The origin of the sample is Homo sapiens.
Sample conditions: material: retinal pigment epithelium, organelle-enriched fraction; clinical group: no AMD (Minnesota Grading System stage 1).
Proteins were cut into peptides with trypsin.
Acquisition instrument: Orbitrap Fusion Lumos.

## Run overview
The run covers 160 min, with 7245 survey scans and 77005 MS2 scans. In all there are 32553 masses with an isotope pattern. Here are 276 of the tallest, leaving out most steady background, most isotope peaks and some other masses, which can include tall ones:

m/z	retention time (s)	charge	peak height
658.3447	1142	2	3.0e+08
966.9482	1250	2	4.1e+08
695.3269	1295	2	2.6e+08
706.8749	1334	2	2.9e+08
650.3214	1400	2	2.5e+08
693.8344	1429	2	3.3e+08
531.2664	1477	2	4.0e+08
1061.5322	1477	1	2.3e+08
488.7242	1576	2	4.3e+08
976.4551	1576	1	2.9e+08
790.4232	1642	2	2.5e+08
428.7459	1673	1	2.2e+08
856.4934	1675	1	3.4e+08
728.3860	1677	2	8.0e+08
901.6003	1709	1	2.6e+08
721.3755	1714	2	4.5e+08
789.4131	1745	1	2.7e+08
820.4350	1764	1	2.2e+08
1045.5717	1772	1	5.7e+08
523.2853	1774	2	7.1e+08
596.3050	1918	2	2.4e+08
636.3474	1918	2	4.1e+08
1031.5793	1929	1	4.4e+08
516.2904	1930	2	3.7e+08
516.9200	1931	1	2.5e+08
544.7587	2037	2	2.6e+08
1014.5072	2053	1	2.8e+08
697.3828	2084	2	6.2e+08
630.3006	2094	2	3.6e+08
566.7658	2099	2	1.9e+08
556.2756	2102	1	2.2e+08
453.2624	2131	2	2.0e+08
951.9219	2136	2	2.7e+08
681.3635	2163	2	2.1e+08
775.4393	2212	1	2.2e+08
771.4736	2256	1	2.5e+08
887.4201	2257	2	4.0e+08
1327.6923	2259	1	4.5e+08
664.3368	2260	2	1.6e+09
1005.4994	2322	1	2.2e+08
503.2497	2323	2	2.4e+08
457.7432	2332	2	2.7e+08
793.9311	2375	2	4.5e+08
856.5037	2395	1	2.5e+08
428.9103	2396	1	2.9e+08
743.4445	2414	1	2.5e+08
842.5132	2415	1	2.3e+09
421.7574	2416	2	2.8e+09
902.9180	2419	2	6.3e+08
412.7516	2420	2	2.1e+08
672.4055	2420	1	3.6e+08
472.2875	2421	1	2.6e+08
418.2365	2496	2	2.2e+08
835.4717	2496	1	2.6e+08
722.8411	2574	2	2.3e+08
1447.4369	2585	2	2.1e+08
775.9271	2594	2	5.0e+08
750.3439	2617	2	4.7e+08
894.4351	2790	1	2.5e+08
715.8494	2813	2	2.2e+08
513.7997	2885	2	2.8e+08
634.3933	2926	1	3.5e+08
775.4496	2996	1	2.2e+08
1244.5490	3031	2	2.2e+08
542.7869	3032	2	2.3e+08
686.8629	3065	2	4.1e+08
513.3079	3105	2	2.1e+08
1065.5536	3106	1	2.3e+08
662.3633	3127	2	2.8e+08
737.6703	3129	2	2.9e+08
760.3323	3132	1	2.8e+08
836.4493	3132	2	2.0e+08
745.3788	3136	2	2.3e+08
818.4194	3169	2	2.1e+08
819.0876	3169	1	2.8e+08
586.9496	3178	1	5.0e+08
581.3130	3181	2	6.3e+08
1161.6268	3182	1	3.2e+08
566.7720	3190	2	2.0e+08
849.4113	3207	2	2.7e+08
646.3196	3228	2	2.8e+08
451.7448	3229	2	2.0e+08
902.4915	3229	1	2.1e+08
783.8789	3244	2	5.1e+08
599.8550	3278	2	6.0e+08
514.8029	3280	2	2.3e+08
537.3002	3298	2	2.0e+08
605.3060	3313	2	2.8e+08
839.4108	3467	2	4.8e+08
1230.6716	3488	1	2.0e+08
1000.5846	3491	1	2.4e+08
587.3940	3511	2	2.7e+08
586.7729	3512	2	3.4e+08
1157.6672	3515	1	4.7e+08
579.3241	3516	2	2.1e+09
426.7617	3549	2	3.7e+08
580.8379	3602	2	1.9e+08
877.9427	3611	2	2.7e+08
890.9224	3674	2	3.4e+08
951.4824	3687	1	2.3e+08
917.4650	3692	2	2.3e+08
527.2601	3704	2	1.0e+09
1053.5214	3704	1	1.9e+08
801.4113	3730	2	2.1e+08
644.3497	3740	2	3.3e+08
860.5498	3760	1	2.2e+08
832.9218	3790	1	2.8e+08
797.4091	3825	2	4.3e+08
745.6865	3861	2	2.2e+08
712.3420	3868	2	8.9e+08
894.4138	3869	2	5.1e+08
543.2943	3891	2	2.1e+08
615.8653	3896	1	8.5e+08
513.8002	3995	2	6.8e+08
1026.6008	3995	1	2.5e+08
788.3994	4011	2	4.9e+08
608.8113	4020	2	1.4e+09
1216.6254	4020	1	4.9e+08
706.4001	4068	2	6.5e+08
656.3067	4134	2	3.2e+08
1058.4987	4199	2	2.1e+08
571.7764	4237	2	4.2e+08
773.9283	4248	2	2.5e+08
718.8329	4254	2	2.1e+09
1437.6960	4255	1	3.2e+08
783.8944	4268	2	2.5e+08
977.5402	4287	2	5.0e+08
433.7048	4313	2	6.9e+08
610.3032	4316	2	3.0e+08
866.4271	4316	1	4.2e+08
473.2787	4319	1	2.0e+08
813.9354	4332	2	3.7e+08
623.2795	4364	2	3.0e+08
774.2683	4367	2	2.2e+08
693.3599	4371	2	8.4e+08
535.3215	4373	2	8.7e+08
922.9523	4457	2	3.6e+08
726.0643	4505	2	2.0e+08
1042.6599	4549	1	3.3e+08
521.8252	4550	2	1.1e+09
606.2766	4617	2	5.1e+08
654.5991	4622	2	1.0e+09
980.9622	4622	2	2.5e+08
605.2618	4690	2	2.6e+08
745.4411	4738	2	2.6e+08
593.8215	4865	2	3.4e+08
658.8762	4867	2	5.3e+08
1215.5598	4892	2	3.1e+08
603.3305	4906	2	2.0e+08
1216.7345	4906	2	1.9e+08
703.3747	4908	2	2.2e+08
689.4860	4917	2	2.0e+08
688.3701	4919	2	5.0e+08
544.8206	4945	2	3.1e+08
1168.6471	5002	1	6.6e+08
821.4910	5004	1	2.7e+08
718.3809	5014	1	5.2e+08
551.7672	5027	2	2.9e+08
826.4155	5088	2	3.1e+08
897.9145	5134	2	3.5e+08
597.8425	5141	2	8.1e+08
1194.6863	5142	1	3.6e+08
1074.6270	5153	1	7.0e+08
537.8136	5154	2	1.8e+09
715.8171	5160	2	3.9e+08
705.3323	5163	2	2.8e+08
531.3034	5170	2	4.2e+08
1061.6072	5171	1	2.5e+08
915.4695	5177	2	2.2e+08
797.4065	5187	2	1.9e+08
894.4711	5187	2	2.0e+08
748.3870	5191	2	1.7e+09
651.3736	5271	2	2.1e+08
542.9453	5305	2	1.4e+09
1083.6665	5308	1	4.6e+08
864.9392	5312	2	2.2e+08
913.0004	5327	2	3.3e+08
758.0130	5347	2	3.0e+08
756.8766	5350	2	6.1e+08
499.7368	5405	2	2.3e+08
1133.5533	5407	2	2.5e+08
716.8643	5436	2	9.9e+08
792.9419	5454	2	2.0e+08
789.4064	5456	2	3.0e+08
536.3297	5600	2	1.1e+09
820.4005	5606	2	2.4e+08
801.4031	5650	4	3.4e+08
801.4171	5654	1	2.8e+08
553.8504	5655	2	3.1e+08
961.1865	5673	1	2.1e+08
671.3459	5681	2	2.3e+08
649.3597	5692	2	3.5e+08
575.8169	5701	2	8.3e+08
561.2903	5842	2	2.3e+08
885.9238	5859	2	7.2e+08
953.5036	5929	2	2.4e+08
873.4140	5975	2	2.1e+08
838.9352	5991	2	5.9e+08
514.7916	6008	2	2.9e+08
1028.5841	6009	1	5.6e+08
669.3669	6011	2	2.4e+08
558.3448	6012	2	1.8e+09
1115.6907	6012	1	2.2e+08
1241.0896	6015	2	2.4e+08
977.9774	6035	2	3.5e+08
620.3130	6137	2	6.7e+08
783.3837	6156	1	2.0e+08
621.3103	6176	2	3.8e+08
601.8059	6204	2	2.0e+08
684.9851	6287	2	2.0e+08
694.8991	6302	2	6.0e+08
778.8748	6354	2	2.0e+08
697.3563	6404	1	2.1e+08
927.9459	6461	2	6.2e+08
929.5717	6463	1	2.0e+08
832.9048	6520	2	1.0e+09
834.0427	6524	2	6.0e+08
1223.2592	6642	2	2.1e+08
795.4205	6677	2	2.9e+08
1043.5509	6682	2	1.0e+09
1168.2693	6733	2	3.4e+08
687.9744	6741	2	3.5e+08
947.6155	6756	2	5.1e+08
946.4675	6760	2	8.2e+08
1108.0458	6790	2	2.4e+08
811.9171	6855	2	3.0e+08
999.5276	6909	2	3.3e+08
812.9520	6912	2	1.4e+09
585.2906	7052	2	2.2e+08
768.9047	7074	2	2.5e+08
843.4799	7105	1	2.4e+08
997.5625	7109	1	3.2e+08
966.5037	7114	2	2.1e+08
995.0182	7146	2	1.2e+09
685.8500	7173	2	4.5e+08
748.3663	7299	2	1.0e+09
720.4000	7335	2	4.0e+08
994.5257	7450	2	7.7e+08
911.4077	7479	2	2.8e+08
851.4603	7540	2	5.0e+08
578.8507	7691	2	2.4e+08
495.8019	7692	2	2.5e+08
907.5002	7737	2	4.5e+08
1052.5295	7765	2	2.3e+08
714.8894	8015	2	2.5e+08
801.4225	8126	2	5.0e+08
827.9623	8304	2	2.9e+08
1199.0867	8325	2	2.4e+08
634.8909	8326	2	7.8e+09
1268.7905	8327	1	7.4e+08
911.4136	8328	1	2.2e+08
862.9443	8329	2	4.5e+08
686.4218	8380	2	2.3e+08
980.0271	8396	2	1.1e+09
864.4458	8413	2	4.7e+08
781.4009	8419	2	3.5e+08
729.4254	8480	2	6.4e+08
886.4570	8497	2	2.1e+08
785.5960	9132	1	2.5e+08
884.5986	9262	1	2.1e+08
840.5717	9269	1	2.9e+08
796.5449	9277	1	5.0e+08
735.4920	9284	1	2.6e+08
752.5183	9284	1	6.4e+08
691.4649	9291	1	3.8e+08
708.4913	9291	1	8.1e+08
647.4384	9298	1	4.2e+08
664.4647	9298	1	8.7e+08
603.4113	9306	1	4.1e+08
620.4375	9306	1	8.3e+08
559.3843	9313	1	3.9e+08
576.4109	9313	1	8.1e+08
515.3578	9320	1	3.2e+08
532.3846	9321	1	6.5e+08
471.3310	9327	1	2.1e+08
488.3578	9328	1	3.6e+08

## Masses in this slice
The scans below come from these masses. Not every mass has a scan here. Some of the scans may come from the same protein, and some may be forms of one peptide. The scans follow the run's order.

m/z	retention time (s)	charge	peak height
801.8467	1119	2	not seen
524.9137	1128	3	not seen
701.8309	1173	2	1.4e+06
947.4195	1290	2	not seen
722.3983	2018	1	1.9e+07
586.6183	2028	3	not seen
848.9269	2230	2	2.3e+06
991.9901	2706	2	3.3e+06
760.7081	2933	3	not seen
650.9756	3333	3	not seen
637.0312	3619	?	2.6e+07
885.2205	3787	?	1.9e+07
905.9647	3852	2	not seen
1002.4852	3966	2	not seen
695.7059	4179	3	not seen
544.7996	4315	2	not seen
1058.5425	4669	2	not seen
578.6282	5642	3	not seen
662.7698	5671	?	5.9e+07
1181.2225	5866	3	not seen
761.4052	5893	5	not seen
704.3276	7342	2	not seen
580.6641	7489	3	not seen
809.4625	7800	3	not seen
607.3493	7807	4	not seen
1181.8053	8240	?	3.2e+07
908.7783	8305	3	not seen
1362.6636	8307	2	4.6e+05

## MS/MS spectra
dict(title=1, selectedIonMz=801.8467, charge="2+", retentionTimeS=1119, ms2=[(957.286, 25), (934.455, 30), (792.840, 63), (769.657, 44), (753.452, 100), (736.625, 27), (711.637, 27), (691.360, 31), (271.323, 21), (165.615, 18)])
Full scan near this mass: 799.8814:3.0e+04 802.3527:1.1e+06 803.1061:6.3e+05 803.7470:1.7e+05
Peak annotations: 691.360 y(5); 934.455 y(7) +QD; 792.840 prec-H2O²⁺
Putative peptide: EEGSHEQDELHHR
Match probability: 0.60

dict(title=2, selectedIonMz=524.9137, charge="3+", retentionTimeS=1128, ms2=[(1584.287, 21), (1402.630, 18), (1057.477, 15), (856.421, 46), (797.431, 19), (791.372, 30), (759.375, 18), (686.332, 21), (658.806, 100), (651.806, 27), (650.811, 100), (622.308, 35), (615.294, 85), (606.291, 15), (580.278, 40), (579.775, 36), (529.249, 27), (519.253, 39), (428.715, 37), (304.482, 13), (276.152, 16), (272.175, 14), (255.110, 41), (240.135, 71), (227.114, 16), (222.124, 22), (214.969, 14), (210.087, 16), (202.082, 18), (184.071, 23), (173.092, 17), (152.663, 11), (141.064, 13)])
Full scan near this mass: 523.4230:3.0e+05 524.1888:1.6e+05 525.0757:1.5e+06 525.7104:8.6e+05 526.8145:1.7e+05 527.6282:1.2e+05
Peak annotations: 622.308 y(5); 759.375 y(6) +H; 856.421 y(7) +P; 428.715 y(7)²⁺; 529.249 y(9)²⁺ +SN; 579.775 y(10)²⁺ +T; 615.294 y(11)²⁺ +A; 650.811 y(12)²⁺ +A; 686.332 y(13)²⁺ +A; 202.082 b(3) +GGS; 606.291 y(11)-H2O²⁺; 184.071 b(3)-H2O; 255.110 b(4)-H2O; 173.092 int(AT); 580.278 y(10)²⁺ 13C
Putative peptide: GGSAAATSNPHHD[Dehydrated]NVR
Match probability: 0.85

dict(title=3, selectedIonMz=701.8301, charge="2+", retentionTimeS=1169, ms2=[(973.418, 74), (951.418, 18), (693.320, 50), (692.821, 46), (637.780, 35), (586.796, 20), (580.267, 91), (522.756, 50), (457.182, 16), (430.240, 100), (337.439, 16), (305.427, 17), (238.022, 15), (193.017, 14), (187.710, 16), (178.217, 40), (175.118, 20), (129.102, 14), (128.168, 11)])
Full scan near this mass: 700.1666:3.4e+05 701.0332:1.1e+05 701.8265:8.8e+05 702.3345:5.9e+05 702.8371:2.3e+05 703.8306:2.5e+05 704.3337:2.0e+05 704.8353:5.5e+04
Peak annotations: 175.118 y(1) +R; 430.240 y(4) +APS; 522.756 y(9)²⁺; 580.267 y(10)²⁺ +D; 637.780 y(11)²⁺ +D; 973.418 b(8); 692.821 prec-H2O²⁺; 693.320 prec-NH3²⁺
Putative peptide: KDDEVDRDAPSR
Match probability: 0.90

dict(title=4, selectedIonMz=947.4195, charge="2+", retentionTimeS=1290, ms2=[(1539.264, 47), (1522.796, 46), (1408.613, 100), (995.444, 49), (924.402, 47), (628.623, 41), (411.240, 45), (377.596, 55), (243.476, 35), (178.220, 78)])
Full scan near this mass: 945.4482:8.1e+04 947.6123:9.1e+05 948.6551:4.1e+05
Peak annotations: 924.402 y(8); 995.444 y(9) +A; 1408.613 y(13)
Putative peptide: AAGSAQGNNQAC[Carbamidomethyl]NSTSEVK
Match probability: 0.60

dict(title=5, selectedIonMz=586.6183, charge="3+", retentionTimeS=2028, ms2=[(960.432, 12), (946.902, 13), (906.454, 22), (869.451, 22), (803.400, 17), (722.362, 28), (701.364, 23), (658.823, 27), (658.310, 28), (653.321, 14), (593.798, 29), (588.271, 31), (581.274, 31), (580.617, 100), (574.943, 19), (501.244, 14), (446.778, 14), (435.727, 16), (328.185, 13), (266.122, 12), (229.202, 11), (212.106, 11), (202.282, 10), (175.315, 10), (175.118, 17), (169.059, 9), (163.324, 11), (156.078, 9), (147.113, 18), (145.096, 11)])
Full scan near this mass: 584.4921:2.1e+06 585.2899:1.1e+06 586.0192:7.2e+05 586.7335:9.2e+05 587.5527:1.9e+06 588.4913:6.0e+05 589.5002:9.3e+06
Peak annotations: 175.118 y(1) +R; 501.244 y(3) +YY; 588.271 y(4) +S; 701.364 y(5) +L; 593.798 y(9)²⁺; 658.310 y(10)²⁺ +E; 722.362 y(11)²⁺ +K; 169.059 b(2)-H2O; 580.617 prec-H2O³⁺; 328.185 int(DVL)
Putative peptide: EGQKEDRDVLSYYR
Match probability: 0.99

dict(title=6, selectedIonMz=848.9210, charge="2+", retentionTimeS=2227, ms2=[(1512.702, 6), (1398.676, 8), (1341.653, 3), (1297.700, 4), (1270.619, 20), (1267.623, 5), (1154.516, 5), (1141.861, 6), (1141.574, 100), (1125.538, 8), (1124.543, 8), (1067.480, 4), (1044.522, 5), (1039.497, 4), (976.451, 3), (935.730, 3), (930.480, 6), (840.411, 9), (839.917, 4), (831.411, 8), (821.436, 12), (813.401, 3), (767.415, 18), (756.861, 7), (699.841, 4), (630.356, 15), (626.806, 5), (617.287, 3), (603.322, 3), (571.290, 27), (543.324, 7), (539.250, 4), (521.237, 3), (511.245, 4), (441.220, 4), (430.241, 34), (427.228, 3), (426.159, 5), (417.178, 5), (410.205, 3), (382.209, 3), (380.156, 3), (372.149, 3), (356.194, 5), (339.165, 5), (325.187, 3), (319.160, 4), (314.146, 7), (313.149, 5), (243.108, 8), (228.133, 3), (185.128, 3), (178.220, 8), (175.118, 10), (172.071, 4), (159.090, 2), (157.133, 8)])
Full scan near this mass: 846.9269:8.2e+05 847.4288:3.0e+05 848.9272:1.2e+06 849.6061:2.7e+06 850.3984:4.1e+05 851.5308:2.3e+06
Peak annotations: 175.118 y(1) +R; 430.241 y(4) +PSA; 543.324 y(5) +L; 630.356 y(6) +S; 767.415 y(7) +H; 930.480 y(8) +Y; 1044.522 y(9) +N; 1141.574 y(10) +P; 571.290 y(10)²⁺; 1270.619 y(11) +E; 1341.653 y(12) +A; 1398.676 y(13) +G; 699.841 y(13)²⁺; 1512.702 y(14) +N; 756.861 y(14)²⁺; 813.401 y(15)²⁺ +L; 185.128 b(2) +AL; 356.194 b(4) +NG; 427.228 b(5) +A; 1067.480 b(10); 1154.516 b(11) +S; 1124.543 y(10)-NH3; 626.806 y(11)-H2O²⁺; 339.165 b(4)-NH3; 410.205 b(5)-NH3; 539.250 b(6)-NH3; 157.133 a(2); 1039.497 a(10); 839.917 prec-H2O²⁺; 840.411 prec-NH3²⁺; 172.071 int(NG); 228.133 int(LN); 243.108 int(NGA); 372.149 int(NGAE); 1125.538 y(10)-NH3 13C
Putative peptide: ALNGAEPNYHSLPSAR
Match probability: 0.99

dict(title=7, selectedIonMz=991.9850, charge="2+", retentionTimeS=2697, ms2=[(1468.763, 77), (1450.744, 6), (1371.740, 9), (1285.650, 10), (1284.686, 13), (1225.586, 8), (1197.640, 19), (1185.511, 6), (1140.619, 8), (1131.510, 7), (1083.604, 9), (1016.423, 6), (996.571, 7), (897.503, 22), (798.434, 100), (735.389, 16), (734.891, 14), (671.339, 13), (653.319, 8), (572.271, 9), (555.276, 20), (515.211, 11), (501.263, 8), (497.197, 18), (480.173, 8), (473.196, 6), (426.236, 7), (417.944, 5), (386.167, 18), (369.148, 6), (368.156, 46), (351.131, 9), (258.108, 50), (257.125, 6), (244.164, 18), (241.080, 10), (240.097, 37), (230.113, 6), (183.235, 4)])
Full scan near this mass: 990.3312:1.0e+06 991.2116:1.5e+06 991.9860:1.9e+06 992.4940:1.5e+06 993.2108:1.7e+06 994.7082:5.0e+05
Peak annotations: 244.164 y(2) +PK; 501.263 y(4) +QE; 798.434 y(7) +PTV; 897.503 y(8) +V; 996.571 y(9) +V; 1083.604 y(10) +S; 1140.619 y(11) +G; 1197.640 y(12) +G; 1284.686 y(13) +S; 1468.763 y(15) +PS; 734.891 y(15)²⁺; 258.108 b(2) +EQ; 386.167 b(3) +Q; 515.211 b(4) +E; 1450.744 y(15)-H2O; 240.097 b(2)-H2O; 241.080 b(2)-NH3; 368.156 b(3)-H2O; 497.197 b(4)-H2O; 230.113 a(2); 257.125 int(QQ); 426.236 int(PTVQ); 473.196 int(PSSGGS); 555.276 int(PTVQE); 735.389 y(15)²⁺ 13C
Putative peptide: EQQEPSSGGSVVPTVQEPK
Match probability: 0.99

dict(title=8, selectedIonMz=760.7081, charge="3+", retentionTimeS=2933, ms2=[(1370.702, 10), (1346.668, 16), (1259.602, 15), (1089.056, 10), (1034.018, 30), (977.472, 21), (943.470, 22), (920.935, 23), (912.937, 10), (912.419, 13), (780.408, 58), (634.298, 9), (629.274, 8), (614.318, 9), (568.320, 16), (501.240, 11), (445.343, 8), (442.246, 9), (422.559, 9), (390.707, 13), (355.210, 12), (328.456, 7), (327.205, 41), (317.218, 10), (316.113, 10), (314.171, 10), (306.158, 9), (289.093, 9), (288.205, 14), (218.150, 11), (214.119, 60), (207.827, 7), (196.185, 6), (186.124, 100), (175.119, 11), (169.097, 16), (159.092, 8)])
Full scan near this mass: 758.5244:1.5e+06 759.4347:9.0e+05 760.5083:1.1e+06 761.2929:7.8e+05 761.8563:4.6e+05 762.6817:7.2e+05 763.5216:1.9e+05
Peak annotations: 218.150 y(2) +AK; 355.210 y(3) +H; 568.320 y(5) +VN; 780.408 y(7) +PD; 390.707 y(7)²⁺; 943.470 y(8) +Y; 1259.602 y(11) +STQ; 1346.668 y(12) +S; 920.935 y(16)²⁺; 977.472 y(17)²⁺ +I; 1034.018 y(18)²⁺ +I; 214.119 b(2) +NV; 327.205 b(3) +I; 912.419 y(16)-NH3²⁺; 186.124 a(2); 634.298 int(PDVNHA); 159.092 immonium W
Putative peptide: NVIIWGNHSSTQYPDVNHAK
Match probability: 0.90

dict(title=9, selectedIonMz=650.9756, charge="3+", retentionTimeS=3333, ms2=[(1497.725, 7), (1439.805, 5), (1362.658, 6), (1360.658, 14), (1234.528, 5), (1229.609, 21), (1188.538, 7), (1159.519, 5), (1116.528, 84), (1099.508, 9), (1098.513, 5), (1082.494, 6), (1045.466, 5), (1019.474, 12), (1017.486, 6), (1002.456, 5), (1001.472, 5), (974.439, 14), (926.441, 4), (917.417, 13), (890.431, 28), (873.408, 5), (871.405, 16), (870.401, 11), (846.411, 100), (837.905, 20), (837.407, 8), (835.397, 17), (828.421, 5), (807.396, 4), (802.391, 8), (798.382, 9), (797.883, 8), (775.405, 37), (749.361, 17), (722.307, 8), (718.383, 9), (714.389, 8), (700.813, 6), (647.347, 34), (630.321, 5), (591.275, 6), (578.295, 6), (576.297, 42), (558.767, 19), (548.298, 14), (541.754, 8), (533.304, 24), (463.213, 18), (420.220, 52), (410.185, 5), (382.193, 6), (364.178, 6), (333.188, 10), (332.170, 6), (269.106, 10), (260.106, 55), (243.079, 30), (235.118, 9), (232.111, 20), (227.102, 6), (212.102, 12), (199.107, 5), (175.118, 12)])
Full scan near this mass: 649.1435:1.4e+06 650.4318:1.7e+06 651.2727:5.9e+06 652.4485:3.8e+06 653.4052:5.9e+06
Peak annotations: 175.118 y(1) +R; 333.188 y(3) +SA; 420.220 y(4) +S; 533.304 y(5) +L; 647.347 y(6) +N; 718.383 y(7) +A; 775.405 y(8) +G; 890.431 y(9) +D; 1019.474 y(10) +E; 1116.528 y(11) +P; 558.767 y(11)²⁺; 1229.609 y(12) +L; 1360.658 y(13) +M; 749.361 y(14)²⁺ +H; 797.883 y(15)²⁺ +P; 846.411 y(16)²⁺ +P; 260.106 b(2) +VC[Carbamidomethyl]; 591.275 b(5) +PPH; 722.307 b(6) +M; 835.397 b(7) +L; 630.321 y(6)-NH3; 873.408 y(9)-NH3; 1001.472 y(10)-H2O; 1002.456 y(10)-NH3; 1098.513 y(11)-H2O; 1099.508 y(11)-NH3; 837.407 y(16)-H2O²⁺; 837.905 y(16)-NH3²⁺; 917.417 y(17)-H2O²⁺; 700.813 b(13)-H2O²⁺; 232.111 a(2); 807.396 a(7); 199.107 int(PE-CO); 227.102 int(PE); 235.118 int(PH); 269.106 int(HM); 332.170 int(PPH); 382.193 int(HML); 463.213 int(PPHM); 576.297 int(PPHML); 798.382 y(15)²⁺ 13C
Putative peptide: VC[Carbamidomethyl]PPHMLPEDGANLSSAR
Match probability: 0.99

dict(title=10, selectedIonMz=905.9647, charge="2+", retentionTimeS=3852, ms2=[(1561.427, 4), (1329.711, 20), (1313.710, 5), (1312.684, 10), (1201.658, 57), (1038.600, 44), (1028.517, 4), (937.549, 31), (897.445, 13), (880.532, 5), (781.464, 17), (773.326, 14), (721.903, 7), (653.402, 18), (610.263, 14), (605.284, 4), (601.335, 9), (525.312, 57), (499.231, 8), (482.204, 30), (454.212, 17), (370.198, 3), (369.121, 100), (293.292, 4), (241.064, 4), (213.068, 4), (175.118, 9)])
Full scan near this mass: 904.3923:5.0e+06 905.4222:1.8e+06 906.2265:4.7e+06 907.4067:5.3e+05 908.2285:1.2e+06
Peak annotations: 175.118 y(1) +R; 525.312 y(5); 653.402 y(6) +K; 781.464 y(7) +Q; 880.532 y(8) +V; 937.549 y(9) +G; 1038.600 y(10) +T; 1201.658 y(11) +Y; 601.335 y(11)²⁺; 1329.711 y(12) +Q; 721.903 y(13)²⁺ +L; 241.064 b(2) +C[Pyro-carbamidomethyl]P; 369.121 b(3) +Q; 482.204 b(4) +L; 610.263 b(5) +Q; 773.326 b(6) +Y; 1312.684 y(12)-NH3; 213.068 a(2); 454.212 a(4); 897.445 prec-NH3²⁺
Putative peptide: C[Pyro-carbamidomethyl]PQLQYTGVQKPGPVR
Match probability: 0.75

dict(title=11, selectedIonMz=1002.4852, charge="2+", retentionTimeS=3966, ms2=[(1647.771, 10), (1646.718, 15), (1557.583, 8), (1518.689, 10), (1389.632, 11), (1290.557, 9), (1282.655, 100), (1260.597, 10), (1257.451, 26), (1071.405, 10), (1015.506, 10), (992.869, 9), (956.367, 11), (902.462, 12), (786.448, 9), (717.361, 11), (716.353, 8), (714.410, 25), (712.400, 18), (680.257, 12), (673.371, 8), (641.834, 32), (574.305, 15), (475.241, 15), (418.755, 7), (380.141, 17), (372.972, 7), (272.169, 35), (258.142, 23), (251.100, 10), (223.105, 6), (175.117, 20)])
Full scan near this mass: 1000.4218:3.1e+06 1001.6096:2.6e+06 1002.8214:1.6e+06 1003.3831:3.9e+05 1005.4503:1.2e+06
Peak annotations: 175.117 y(1) +R; 475.241 y(3) +YH; 574.305 y(4) +V; 673.371 y(5) +V; 786.448 y(6) +I; 1015.506 y(8) +ND; 1260.597 y(10) +NM; 1389.632 y(11) +E; 1518.689 y(12) +E; 1646.718 y(14) +GA; 258.142 b(3) +SVA
Putative peptide: SVAVGAEENMNDIVVYHR with an M+1 precursor
Match probability: 0.99

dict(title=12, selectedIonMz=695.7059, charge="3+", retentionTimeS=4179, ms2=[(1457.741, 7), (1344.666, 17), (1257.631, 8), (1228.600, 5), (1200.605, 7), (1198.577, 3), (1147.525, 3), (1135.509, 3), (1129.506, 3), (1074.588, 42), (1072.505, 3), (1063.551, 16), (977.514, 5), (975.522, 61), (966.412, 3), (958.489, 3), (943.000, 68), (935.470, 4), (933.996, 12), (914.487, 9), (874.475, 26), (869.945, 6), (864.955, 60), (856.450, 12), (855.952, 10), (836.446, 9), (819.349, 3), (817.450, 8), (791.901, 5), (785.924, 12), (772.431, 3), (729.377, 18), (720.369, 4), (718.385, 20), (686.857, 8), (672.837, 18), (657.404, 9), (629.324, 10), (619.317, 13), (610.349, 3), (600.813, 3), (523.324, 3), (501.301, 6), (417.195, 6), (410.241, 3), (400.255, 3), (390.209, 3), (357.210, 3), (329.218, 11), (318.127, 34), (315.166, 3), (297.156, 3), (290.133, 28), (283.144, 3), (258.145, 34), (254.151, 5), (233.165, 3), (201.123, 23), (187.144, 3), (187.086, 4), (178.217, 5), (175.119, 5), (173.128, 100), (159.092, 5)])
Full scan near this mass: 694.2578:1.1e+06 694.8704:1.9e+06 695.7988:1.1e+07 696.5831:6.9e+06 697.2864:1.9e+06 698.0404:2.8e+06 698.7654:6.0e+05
Peak annotations: 501.301 y(5); 657.404 y(6) +R; 772.431 y(7) +D; 1063.551 y(10) +SGF; 1200.605 y(11) +H; 600.813 y(11)²⁺; 1257.631 y(12) +G; 629.324 y(12)²⁺; 1344.666 y(13) +S; 672.837 y(13)²⁺; 1457.741 y(14) +L; 729.377 y(14)²⁺; 785.924 y(15)²⁺ +L; 836.446 y(16)²⁺ +T; 864.955 y(17)²⁺ +G; 914.487 y(18)²⁺ +V; 943.000 y(19)²⁺ +G; 201.123 b(2) +SI; 258.145 b(3) +G; 357.210 b(4) +V; 720.369 y(14)-H2O²⁺; 855.952 y(17)-H2O²⁺; 856.450 y(17)-NH3²⁺; 933.996 y(19)-H2O²⁺; 610.349 b(7)-H2O; 173.128 a(2); 329.218 a(4); 315.166 int(GVGT)
Putative peptide: SIGVGTLLSGHSGFDRPSAVK
Match probability: 0.99

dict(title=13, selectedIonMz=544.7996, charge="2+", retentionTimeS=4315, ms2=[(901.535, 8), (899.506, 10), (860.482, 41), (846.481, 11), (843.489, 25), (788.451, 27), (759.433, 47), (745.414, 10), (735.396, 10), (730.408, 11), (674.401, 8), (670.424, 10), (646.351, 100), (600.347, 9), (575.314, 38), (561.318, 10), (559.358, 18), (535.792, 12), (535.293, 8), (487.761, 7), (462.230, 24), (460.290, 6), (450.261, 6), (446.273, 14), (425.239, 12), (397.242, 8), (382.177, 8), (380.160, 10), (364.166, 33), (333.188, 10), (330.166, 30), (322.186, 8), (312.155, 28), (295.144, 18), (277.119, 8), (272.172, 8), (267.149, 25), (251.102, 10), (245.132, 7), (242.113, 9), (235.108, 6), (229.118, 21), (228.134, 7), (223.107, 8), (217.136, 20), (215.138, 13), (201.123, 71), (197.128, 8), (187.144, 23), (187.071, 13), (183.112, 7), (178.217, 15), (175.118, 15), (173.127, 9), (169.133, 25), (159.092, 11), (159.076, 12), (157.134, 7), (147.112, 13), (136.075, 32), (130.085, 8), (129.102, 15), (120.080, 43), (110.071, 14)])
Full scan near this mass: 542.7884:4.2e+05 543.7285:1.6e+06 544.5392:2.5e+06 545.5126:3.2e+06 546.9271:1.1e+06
Peak annotations: 175.118 y(1) +R; 333.188 y(3) +SA; 462.230 y(4) +E; 575.314 y(5) +I; 646.351 y(6) +A; 759.433 y(7) +I; 860.482 y(8) +T; 229.118 b(2) +DL; 330.166 b(3) +T; 312.155 b(3)-H2O; 425.239 b(4)-H2O; 201.123 a(2); 535.792 prec-H2O²⁺; 159.076 int(SA); 187.144 int(LT-CO); 197.128 int(LT-H2O); 215.138 int(LT)
Putative peptide: DLTIAIESAR
Match probability: 0.99

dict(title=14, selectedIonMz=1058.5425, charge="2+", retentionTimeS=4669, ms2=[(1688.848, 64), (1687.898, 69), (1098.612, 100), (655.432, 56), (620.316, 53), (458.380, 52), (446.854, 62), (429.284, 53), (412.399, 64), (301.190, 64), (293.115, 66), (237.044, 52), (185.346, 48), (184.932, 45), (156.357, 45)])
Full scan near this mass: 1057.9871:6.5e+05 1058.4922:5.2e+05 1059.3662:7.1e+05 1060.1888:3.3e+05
Peak annotations: 301.190 y(3) +PGK; 429.284 y(4) +K; 1098.612 y(10); 1687.898 y(15)
Putative peptide: EIADPTYEVGIEELQKPGK
Match probability: 0.60

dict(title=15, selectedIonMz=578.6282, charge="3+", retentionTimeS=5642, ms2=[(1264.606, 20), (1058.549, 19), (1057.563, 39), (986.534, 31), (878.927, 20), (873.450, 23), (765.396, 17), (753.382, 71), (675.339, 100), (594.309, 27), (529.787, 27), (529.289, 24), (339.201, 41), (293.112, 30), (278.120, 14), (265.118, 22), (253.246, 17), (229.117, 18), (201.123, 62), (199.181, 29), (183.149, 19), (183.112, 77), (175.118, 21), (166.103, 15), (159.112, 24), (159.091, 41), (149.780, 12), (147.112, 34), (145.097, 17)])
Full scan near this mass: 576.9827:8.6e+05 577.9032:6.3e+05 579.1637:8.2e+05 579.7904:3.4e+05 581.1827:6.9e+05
Peak annotations: 147.112 y(1) +K; 873.450 y(7); 986.534 y(8) +L; 1057.563 y(9) +A; 529.289 y(9)²⁺; 675.339 y(11)²⁺ +YE; 753.382 y(13)²⁺ +GV; 229.117 b(2) +EV; 201.123 a(2); 265.118 int(YE-CO); 293.112 int(YE); 339.201 int(LKD[Dehydrated]); 159.091 immonium W; 529.787 y(9)²⁺ 13C
Putative peptide: EVGVYEALKD[Dehydrated]DSWLK
Match probability: 0.15
Other contenders: EVGVYEALKDD[Dehydrated]SWLK (0.15); EVGVYEALKDDS[Dehydrated]WLK (0.05)
The peaks do not settle the modification site.

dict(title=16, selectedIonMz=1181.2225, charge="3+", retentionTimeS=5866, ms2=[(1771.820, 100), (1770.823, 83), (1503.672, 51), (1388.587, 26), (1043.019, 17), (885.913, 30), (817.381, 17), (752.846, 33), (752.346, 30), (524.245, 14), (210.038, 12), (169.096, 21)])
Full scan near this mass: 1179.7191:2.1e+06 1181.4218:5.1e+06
Peak annotations: 1771.820 y(15); 752.346 b(6); 1770.823 b(15); 885.913 b(15)²⁺; 524.245 y(9)-H2O²⁺
Putative peptide: MFPTFQVKLFGMDPMADYMLLMDFVPVDDK
Match probability: 0.60

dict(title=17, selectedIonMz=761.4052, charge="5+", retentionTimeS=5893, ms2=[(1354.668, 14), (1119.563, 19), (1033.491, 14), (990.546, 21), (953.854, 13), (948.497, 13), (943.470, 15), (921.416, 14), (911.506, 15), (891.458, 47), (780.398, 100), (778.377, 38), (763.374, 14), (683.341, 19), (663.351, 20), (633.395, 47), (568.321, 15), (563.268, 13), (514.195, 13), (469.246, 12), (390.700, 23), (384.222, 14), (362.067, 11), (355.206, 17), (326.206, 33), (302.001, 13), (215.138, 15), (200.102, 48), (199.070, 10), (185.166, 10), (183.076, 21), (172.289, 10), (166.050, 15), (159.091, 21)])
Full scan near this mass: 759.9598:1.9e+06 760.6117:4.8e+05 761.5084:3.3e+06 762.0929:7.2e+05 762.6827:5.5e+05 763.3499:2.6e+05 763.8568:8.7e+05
Peak annotations: 355.206 y(3) +HAK; 469.246 y(4) +N; 568.321 y(5) +V; 683.341 y(6) +D; 780.398 y(7) +P; 390.700 y(7)²⁺; 943.470 y(8) +Y; 200.102 b(2) +AQ; 384.222 b(4) +IA; 953.854 b(27)³⁺; 763.374 y(7)-NH3; 183.076 b(2)-NH3; 159.091 immonium W
Putative peptide: AQIALKLGVTANDVKNVIIWGNHSSTQYPDVNHAK with an M+1 precursor
Match probability: 0.55

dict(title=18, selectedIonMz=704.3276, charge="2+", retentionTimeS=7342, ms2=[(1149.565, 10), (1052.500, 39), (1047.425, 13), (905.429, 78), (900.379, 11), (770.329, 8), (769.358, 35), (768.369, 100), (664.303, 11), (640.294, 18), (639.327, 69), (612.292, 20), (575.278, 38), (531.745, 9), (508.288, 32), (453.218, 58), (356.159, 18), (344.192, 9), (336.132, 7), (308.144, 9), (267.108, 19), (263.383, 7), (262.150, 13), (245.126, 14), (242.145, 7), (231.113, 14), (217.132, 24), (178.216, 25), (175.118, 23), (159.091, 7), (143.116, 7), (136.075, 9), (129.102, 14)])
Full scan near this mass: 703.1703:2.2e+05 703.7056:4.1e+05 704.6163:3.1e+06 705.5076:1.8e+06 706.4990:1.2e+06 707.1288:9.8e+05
Peak annotations: 175.118 y(1) +R; 262.150 y(2) +S; 508.288 y(4) +FV; 639.327 y(5) +M; 768.369 y(6) +E; 905.429 y(7) +H; 453.218 y(7)²⁺; 1052.500 y(8) +F; 1149.565 y(9) +P; 575.278 y(9)²⁺; 356.159 b(3) +[Gln->pyro-Glu]-QFP; 640.294 b(5) +FH; 900.379 b(7) +EM; 1047.425 b(8) +F; 245.126 y(2)-NH3; 344.192 y(3)-NH3; 231.113 a(2); 612.292 a(5); 267.108 int(HE)
Putative peptide: [Gln->pyro-Glu]-QFPFHEMFVSR
Match probability: 0.99

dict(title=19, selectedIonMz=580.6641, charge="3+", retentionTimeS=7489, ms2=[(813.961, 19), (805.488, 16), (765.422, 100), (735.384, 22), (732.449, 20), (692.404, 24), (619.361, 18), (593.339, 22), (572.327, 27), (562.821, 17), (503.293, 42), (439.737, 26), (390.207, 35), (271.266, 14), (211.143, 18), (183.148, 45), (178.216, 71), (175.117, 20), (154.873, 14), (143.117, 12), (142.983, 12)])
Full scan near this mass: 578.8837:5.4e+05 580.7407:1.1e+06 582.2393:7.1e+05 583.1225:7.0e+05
Peak annotations: 175.117 y(1) +R; 390.207 y(4) +GSA; 503.293 y(5) +L; 765.422 y(14)²⁺; 813.961 y(15)²⁺ +P; 211.143 b(2) +LP; 183.148 a(2)
Putative peptide: LPPLRALDDFVLGSAR
Match probability: 0.90

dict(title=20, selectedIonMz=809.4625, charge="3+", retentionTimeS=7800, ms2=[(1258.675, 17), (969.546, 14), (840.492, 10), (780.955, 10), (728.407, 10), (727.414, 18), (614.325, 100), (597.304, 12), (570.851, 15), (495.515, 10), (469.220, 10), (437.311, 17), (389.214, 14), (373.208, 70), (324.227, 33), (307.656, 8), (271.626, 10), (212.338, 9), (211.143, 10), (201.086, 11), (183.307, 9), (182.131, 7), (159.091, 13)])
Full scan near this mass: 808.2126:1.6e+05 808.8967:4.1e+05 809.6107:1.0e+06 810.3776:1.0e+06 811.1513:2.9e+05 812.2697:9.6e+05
Peak annotations: 389.214 y(3) +NQK; 614.325 y(5) +PQ; 727.414 y(6) +I; 840.492 y(7) +I; 969.546 y(8) +E; 1258.675 y(11) +AFA; 597.304 y(5)-NH3; 201.086 int(AE); 211.143 int(IP); 324.227 int(IIP); 159.091 immonium W
Putative peptide: KLALKTIDWVAFAEIIPQNQK
Match probability: 0.90

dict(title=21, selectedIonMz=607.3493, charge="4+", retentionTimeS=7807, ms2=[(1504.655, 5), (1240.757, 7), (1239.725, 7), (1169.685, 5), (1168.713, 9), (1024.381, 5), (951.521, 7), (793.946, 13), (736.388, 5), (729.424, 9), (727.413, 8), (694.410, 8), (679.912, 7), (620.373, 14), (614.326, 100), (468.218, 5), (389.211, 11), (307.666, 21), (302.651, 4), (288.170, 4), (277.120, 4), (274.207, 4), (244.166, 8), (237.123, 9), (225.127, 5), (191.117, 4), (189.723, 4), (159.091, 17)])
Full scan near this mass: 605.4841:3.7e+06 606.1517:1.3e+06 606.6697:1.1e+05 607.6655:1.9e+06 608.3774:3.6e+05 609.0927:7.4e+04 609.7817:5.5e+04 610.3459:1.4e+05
The same neutral mass as scan 20, at another charge and at about the same time. Shared peaks include that scan's y(3), y(5) and y(6).
Peak annotations: 389.211 y(3) +NQK; 614.326 y(5) +PQ; 307.666 y(5)²⁺; 727.413 y(6) +I; 1168.713 b(10); 1239.725 b(11) +A; 620.373 b(11)²⁺; 729.424 b(13)²⁺ +FA; 793.946 b(14)²⁺ +E; 951.521 y(8)-H2O; 468.218 int(PQNQ); 159.091 immonium W
Putative peptide: KLALKTIDWVAFAEIIPQNQK
Match probability: 0.90

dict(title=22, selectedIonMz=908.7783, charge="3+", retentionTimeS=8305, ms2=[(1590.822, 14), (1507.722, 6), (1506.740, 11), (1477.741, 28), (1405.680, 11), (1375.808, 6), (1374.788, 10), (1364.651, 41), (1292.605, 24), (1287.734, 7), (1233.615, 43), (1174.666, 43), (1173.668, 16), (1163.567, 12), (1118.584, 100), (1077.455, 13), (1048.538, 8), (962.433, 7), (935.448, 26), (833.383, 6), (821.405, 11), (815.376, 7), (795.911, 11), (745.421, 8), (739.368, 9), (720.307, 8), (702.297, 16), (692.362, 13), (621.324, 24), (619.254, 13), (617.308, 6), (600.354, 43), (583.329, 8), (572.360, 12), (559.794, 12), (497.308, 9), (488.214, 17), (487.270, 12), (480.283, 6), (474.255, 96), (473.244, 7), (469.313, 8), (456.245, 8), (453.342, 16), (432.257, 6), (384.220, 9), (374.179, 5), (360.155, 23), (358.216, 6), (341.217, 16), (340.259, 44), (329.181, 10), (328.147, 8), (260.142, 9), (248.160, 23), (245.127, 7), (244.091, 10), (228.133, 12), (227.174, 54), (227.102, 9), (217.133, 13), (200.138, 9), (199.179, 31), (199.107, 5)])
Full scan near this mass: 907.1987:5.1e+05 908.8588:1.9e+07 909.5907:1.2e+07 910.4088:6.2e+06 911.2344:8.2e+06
Peak annotations: 248.160 y(2) +TK; 474.255 y(4) +PE; 621.324 y(5) +F; 692.362 y(6) +A; 821.405 y(7) +E; 935.448 y(8) +N; 1048.538 y(9) +L; 1163.567 y(10) +D; 1292.605 y(11) +E; 1405.680 y(12) +I; 1506.740 y(13) +T; 260.142 b(2) +MK; 374.179 b(3) +N; 487.270 b(4) +L; 600.354 b(5) +I; 456.245 y(4)-H2O; 583.329 b(5)-NH3; 572.360 a(5); 328.147 int(PET); 341.217 int(NLI); 360.155 int(PFD); 469.313 int(KNLI); 488.214 int(PFDQ); 619.254 int(PFDQM); 720.307 int(PFDQMT)
Putative peptide: MKNLIPFDQMTIEDLNEAFPETK
Match probability: 0.99

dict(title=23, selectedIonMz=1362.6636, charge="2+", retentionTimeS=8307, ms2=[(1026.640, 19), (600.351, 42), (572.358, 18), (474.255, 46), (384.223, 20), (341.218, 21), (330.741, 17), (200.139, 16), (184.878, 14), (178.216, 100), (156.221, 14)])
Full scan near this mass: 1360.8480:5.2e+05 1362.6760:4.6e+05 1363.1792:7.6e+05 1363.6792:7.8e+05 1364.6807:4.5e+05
Peak annotations: 474.255 y(4); 600.351 b(5); 572.358 a(5); 341.218 int(NLI)
Putative peptide: MKNLIPFDQMTIEDLNEAFPETK
Match probability: 0.60

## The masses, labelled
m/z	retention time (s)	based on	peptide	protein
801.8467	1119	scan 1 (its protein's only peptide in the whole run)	EEGSHEQDELHHR (uncertain)	TYW1, if the peptide is right (rests on one peptide)
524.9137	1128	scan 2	GGSAAATSNPHHD[Dehydrated]NVR	MFF
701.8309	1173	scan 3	KDDEVDRDAPSR	ITPR1
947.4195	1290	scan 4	AAGSAQGNNQAC[Carbamidomethyl]NSTSEVK (uncertain)	CGNL1, if the peptide is right
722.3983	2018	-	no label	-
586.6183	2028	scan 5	EGQKEDRDVLSYYR	ITPR1
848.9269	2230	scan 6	ALNGAEPNYHSLPSAR	LAMTOR1
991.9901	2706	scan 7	EQQEPSSGGSVVPTVQEPK	TMX3
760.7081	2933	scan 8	NVIIWGNHSSTQYPDVNHAK	MDH1
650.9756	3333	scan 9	VC[Carbamidomethyl]PPHMLPEDGANLSSAR	MFF
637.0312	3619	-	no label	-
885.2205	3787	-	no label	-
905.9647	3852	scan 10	C[Pyro-carbamidomethyl]PQLQYTGVQKPGPVR (uncertain)	LTBP3, if the peptide is right
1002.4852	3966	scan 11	SVAVGAEENMNDIVVYHR with an M+1 precursor	KANK1
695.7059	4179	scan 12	SIGVGTLLSGHSGFDRPSAVK	KANK1
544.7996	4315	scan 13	DLTIAIESAR	CLCN3
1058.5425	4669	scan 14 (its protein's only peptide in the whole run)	EIADPTYEVGIEELQKPGK (uncertain)	FYB2, if the peptide is right (rests on one peptide)
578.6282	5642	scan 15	EVGVYEALKD[Dehydrated]DSWLK (only a guess)	MDH1, if the peptide is right
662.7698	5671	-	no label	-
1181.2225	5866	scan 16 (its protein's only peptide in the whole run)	MFPTFQVKLFGMDPMADYMLLMDFVPVDDK (uncertain)	TBX1, if the peptide is right (rests on one peptide)
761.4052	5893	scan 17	AQIALKLGVTANDVKNVIIWGNHSSTQYPDVNHAK with an M+1 precursor (uncertain)	MDH1, if the peptide is right
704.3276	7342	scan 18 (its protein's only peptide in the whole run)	[Gln->pyro-Glu]-QFPFHEMFVSR	TBC1D10A (rests on one peptide)
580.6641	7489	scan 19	LPPLRALDDFVLGSAR	PRAF2
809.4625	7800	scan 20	KLALKTIDWVAFAEIIPQNQK	ATP5PD
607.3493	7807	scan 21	KLALKTIDWVAFAEIIPQNQK	ATP5PD
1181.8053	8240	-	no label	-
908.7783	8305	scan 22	MKNLIPFDQMTIEDLNEAFPETK	ATP5PD
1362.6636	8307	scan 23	MKNLIPFDQMTIEDLNEAFPETK (uncertain)	ATP5PD, if the peptide is right

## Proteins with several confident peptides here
- Scans 2 and 9: 2 peptides of Mitochondrial fission factor (MFF, Q9GZY8). These scans cover residues 208-225 and 256-271 of its 342 residues.
- Scans 3 and 5: 2 peptides of Inositol 1,4,5-trisphosphate-gated calcium channel ITPR1 (ITPR1, Q14643). These scans cover residues 722-735 and 1895-1906 of its 2758 residues.
- Scans 11 and 12: 2 peptides of KN motif and ankyrin repeat domain-containing protein 1 (KANK1, Q14678). These scans cover residues 400-417 and 735-755 of its 1352 residues.
- Scans 20, 21 and 22: 2 peptides of ATP synthase peripheral stalk subunit d, mitochondrial (ATP5PD, O75947). These scans cover residues 5-25 and 122-144 of its 161 residues. Scan 23 may belong here too.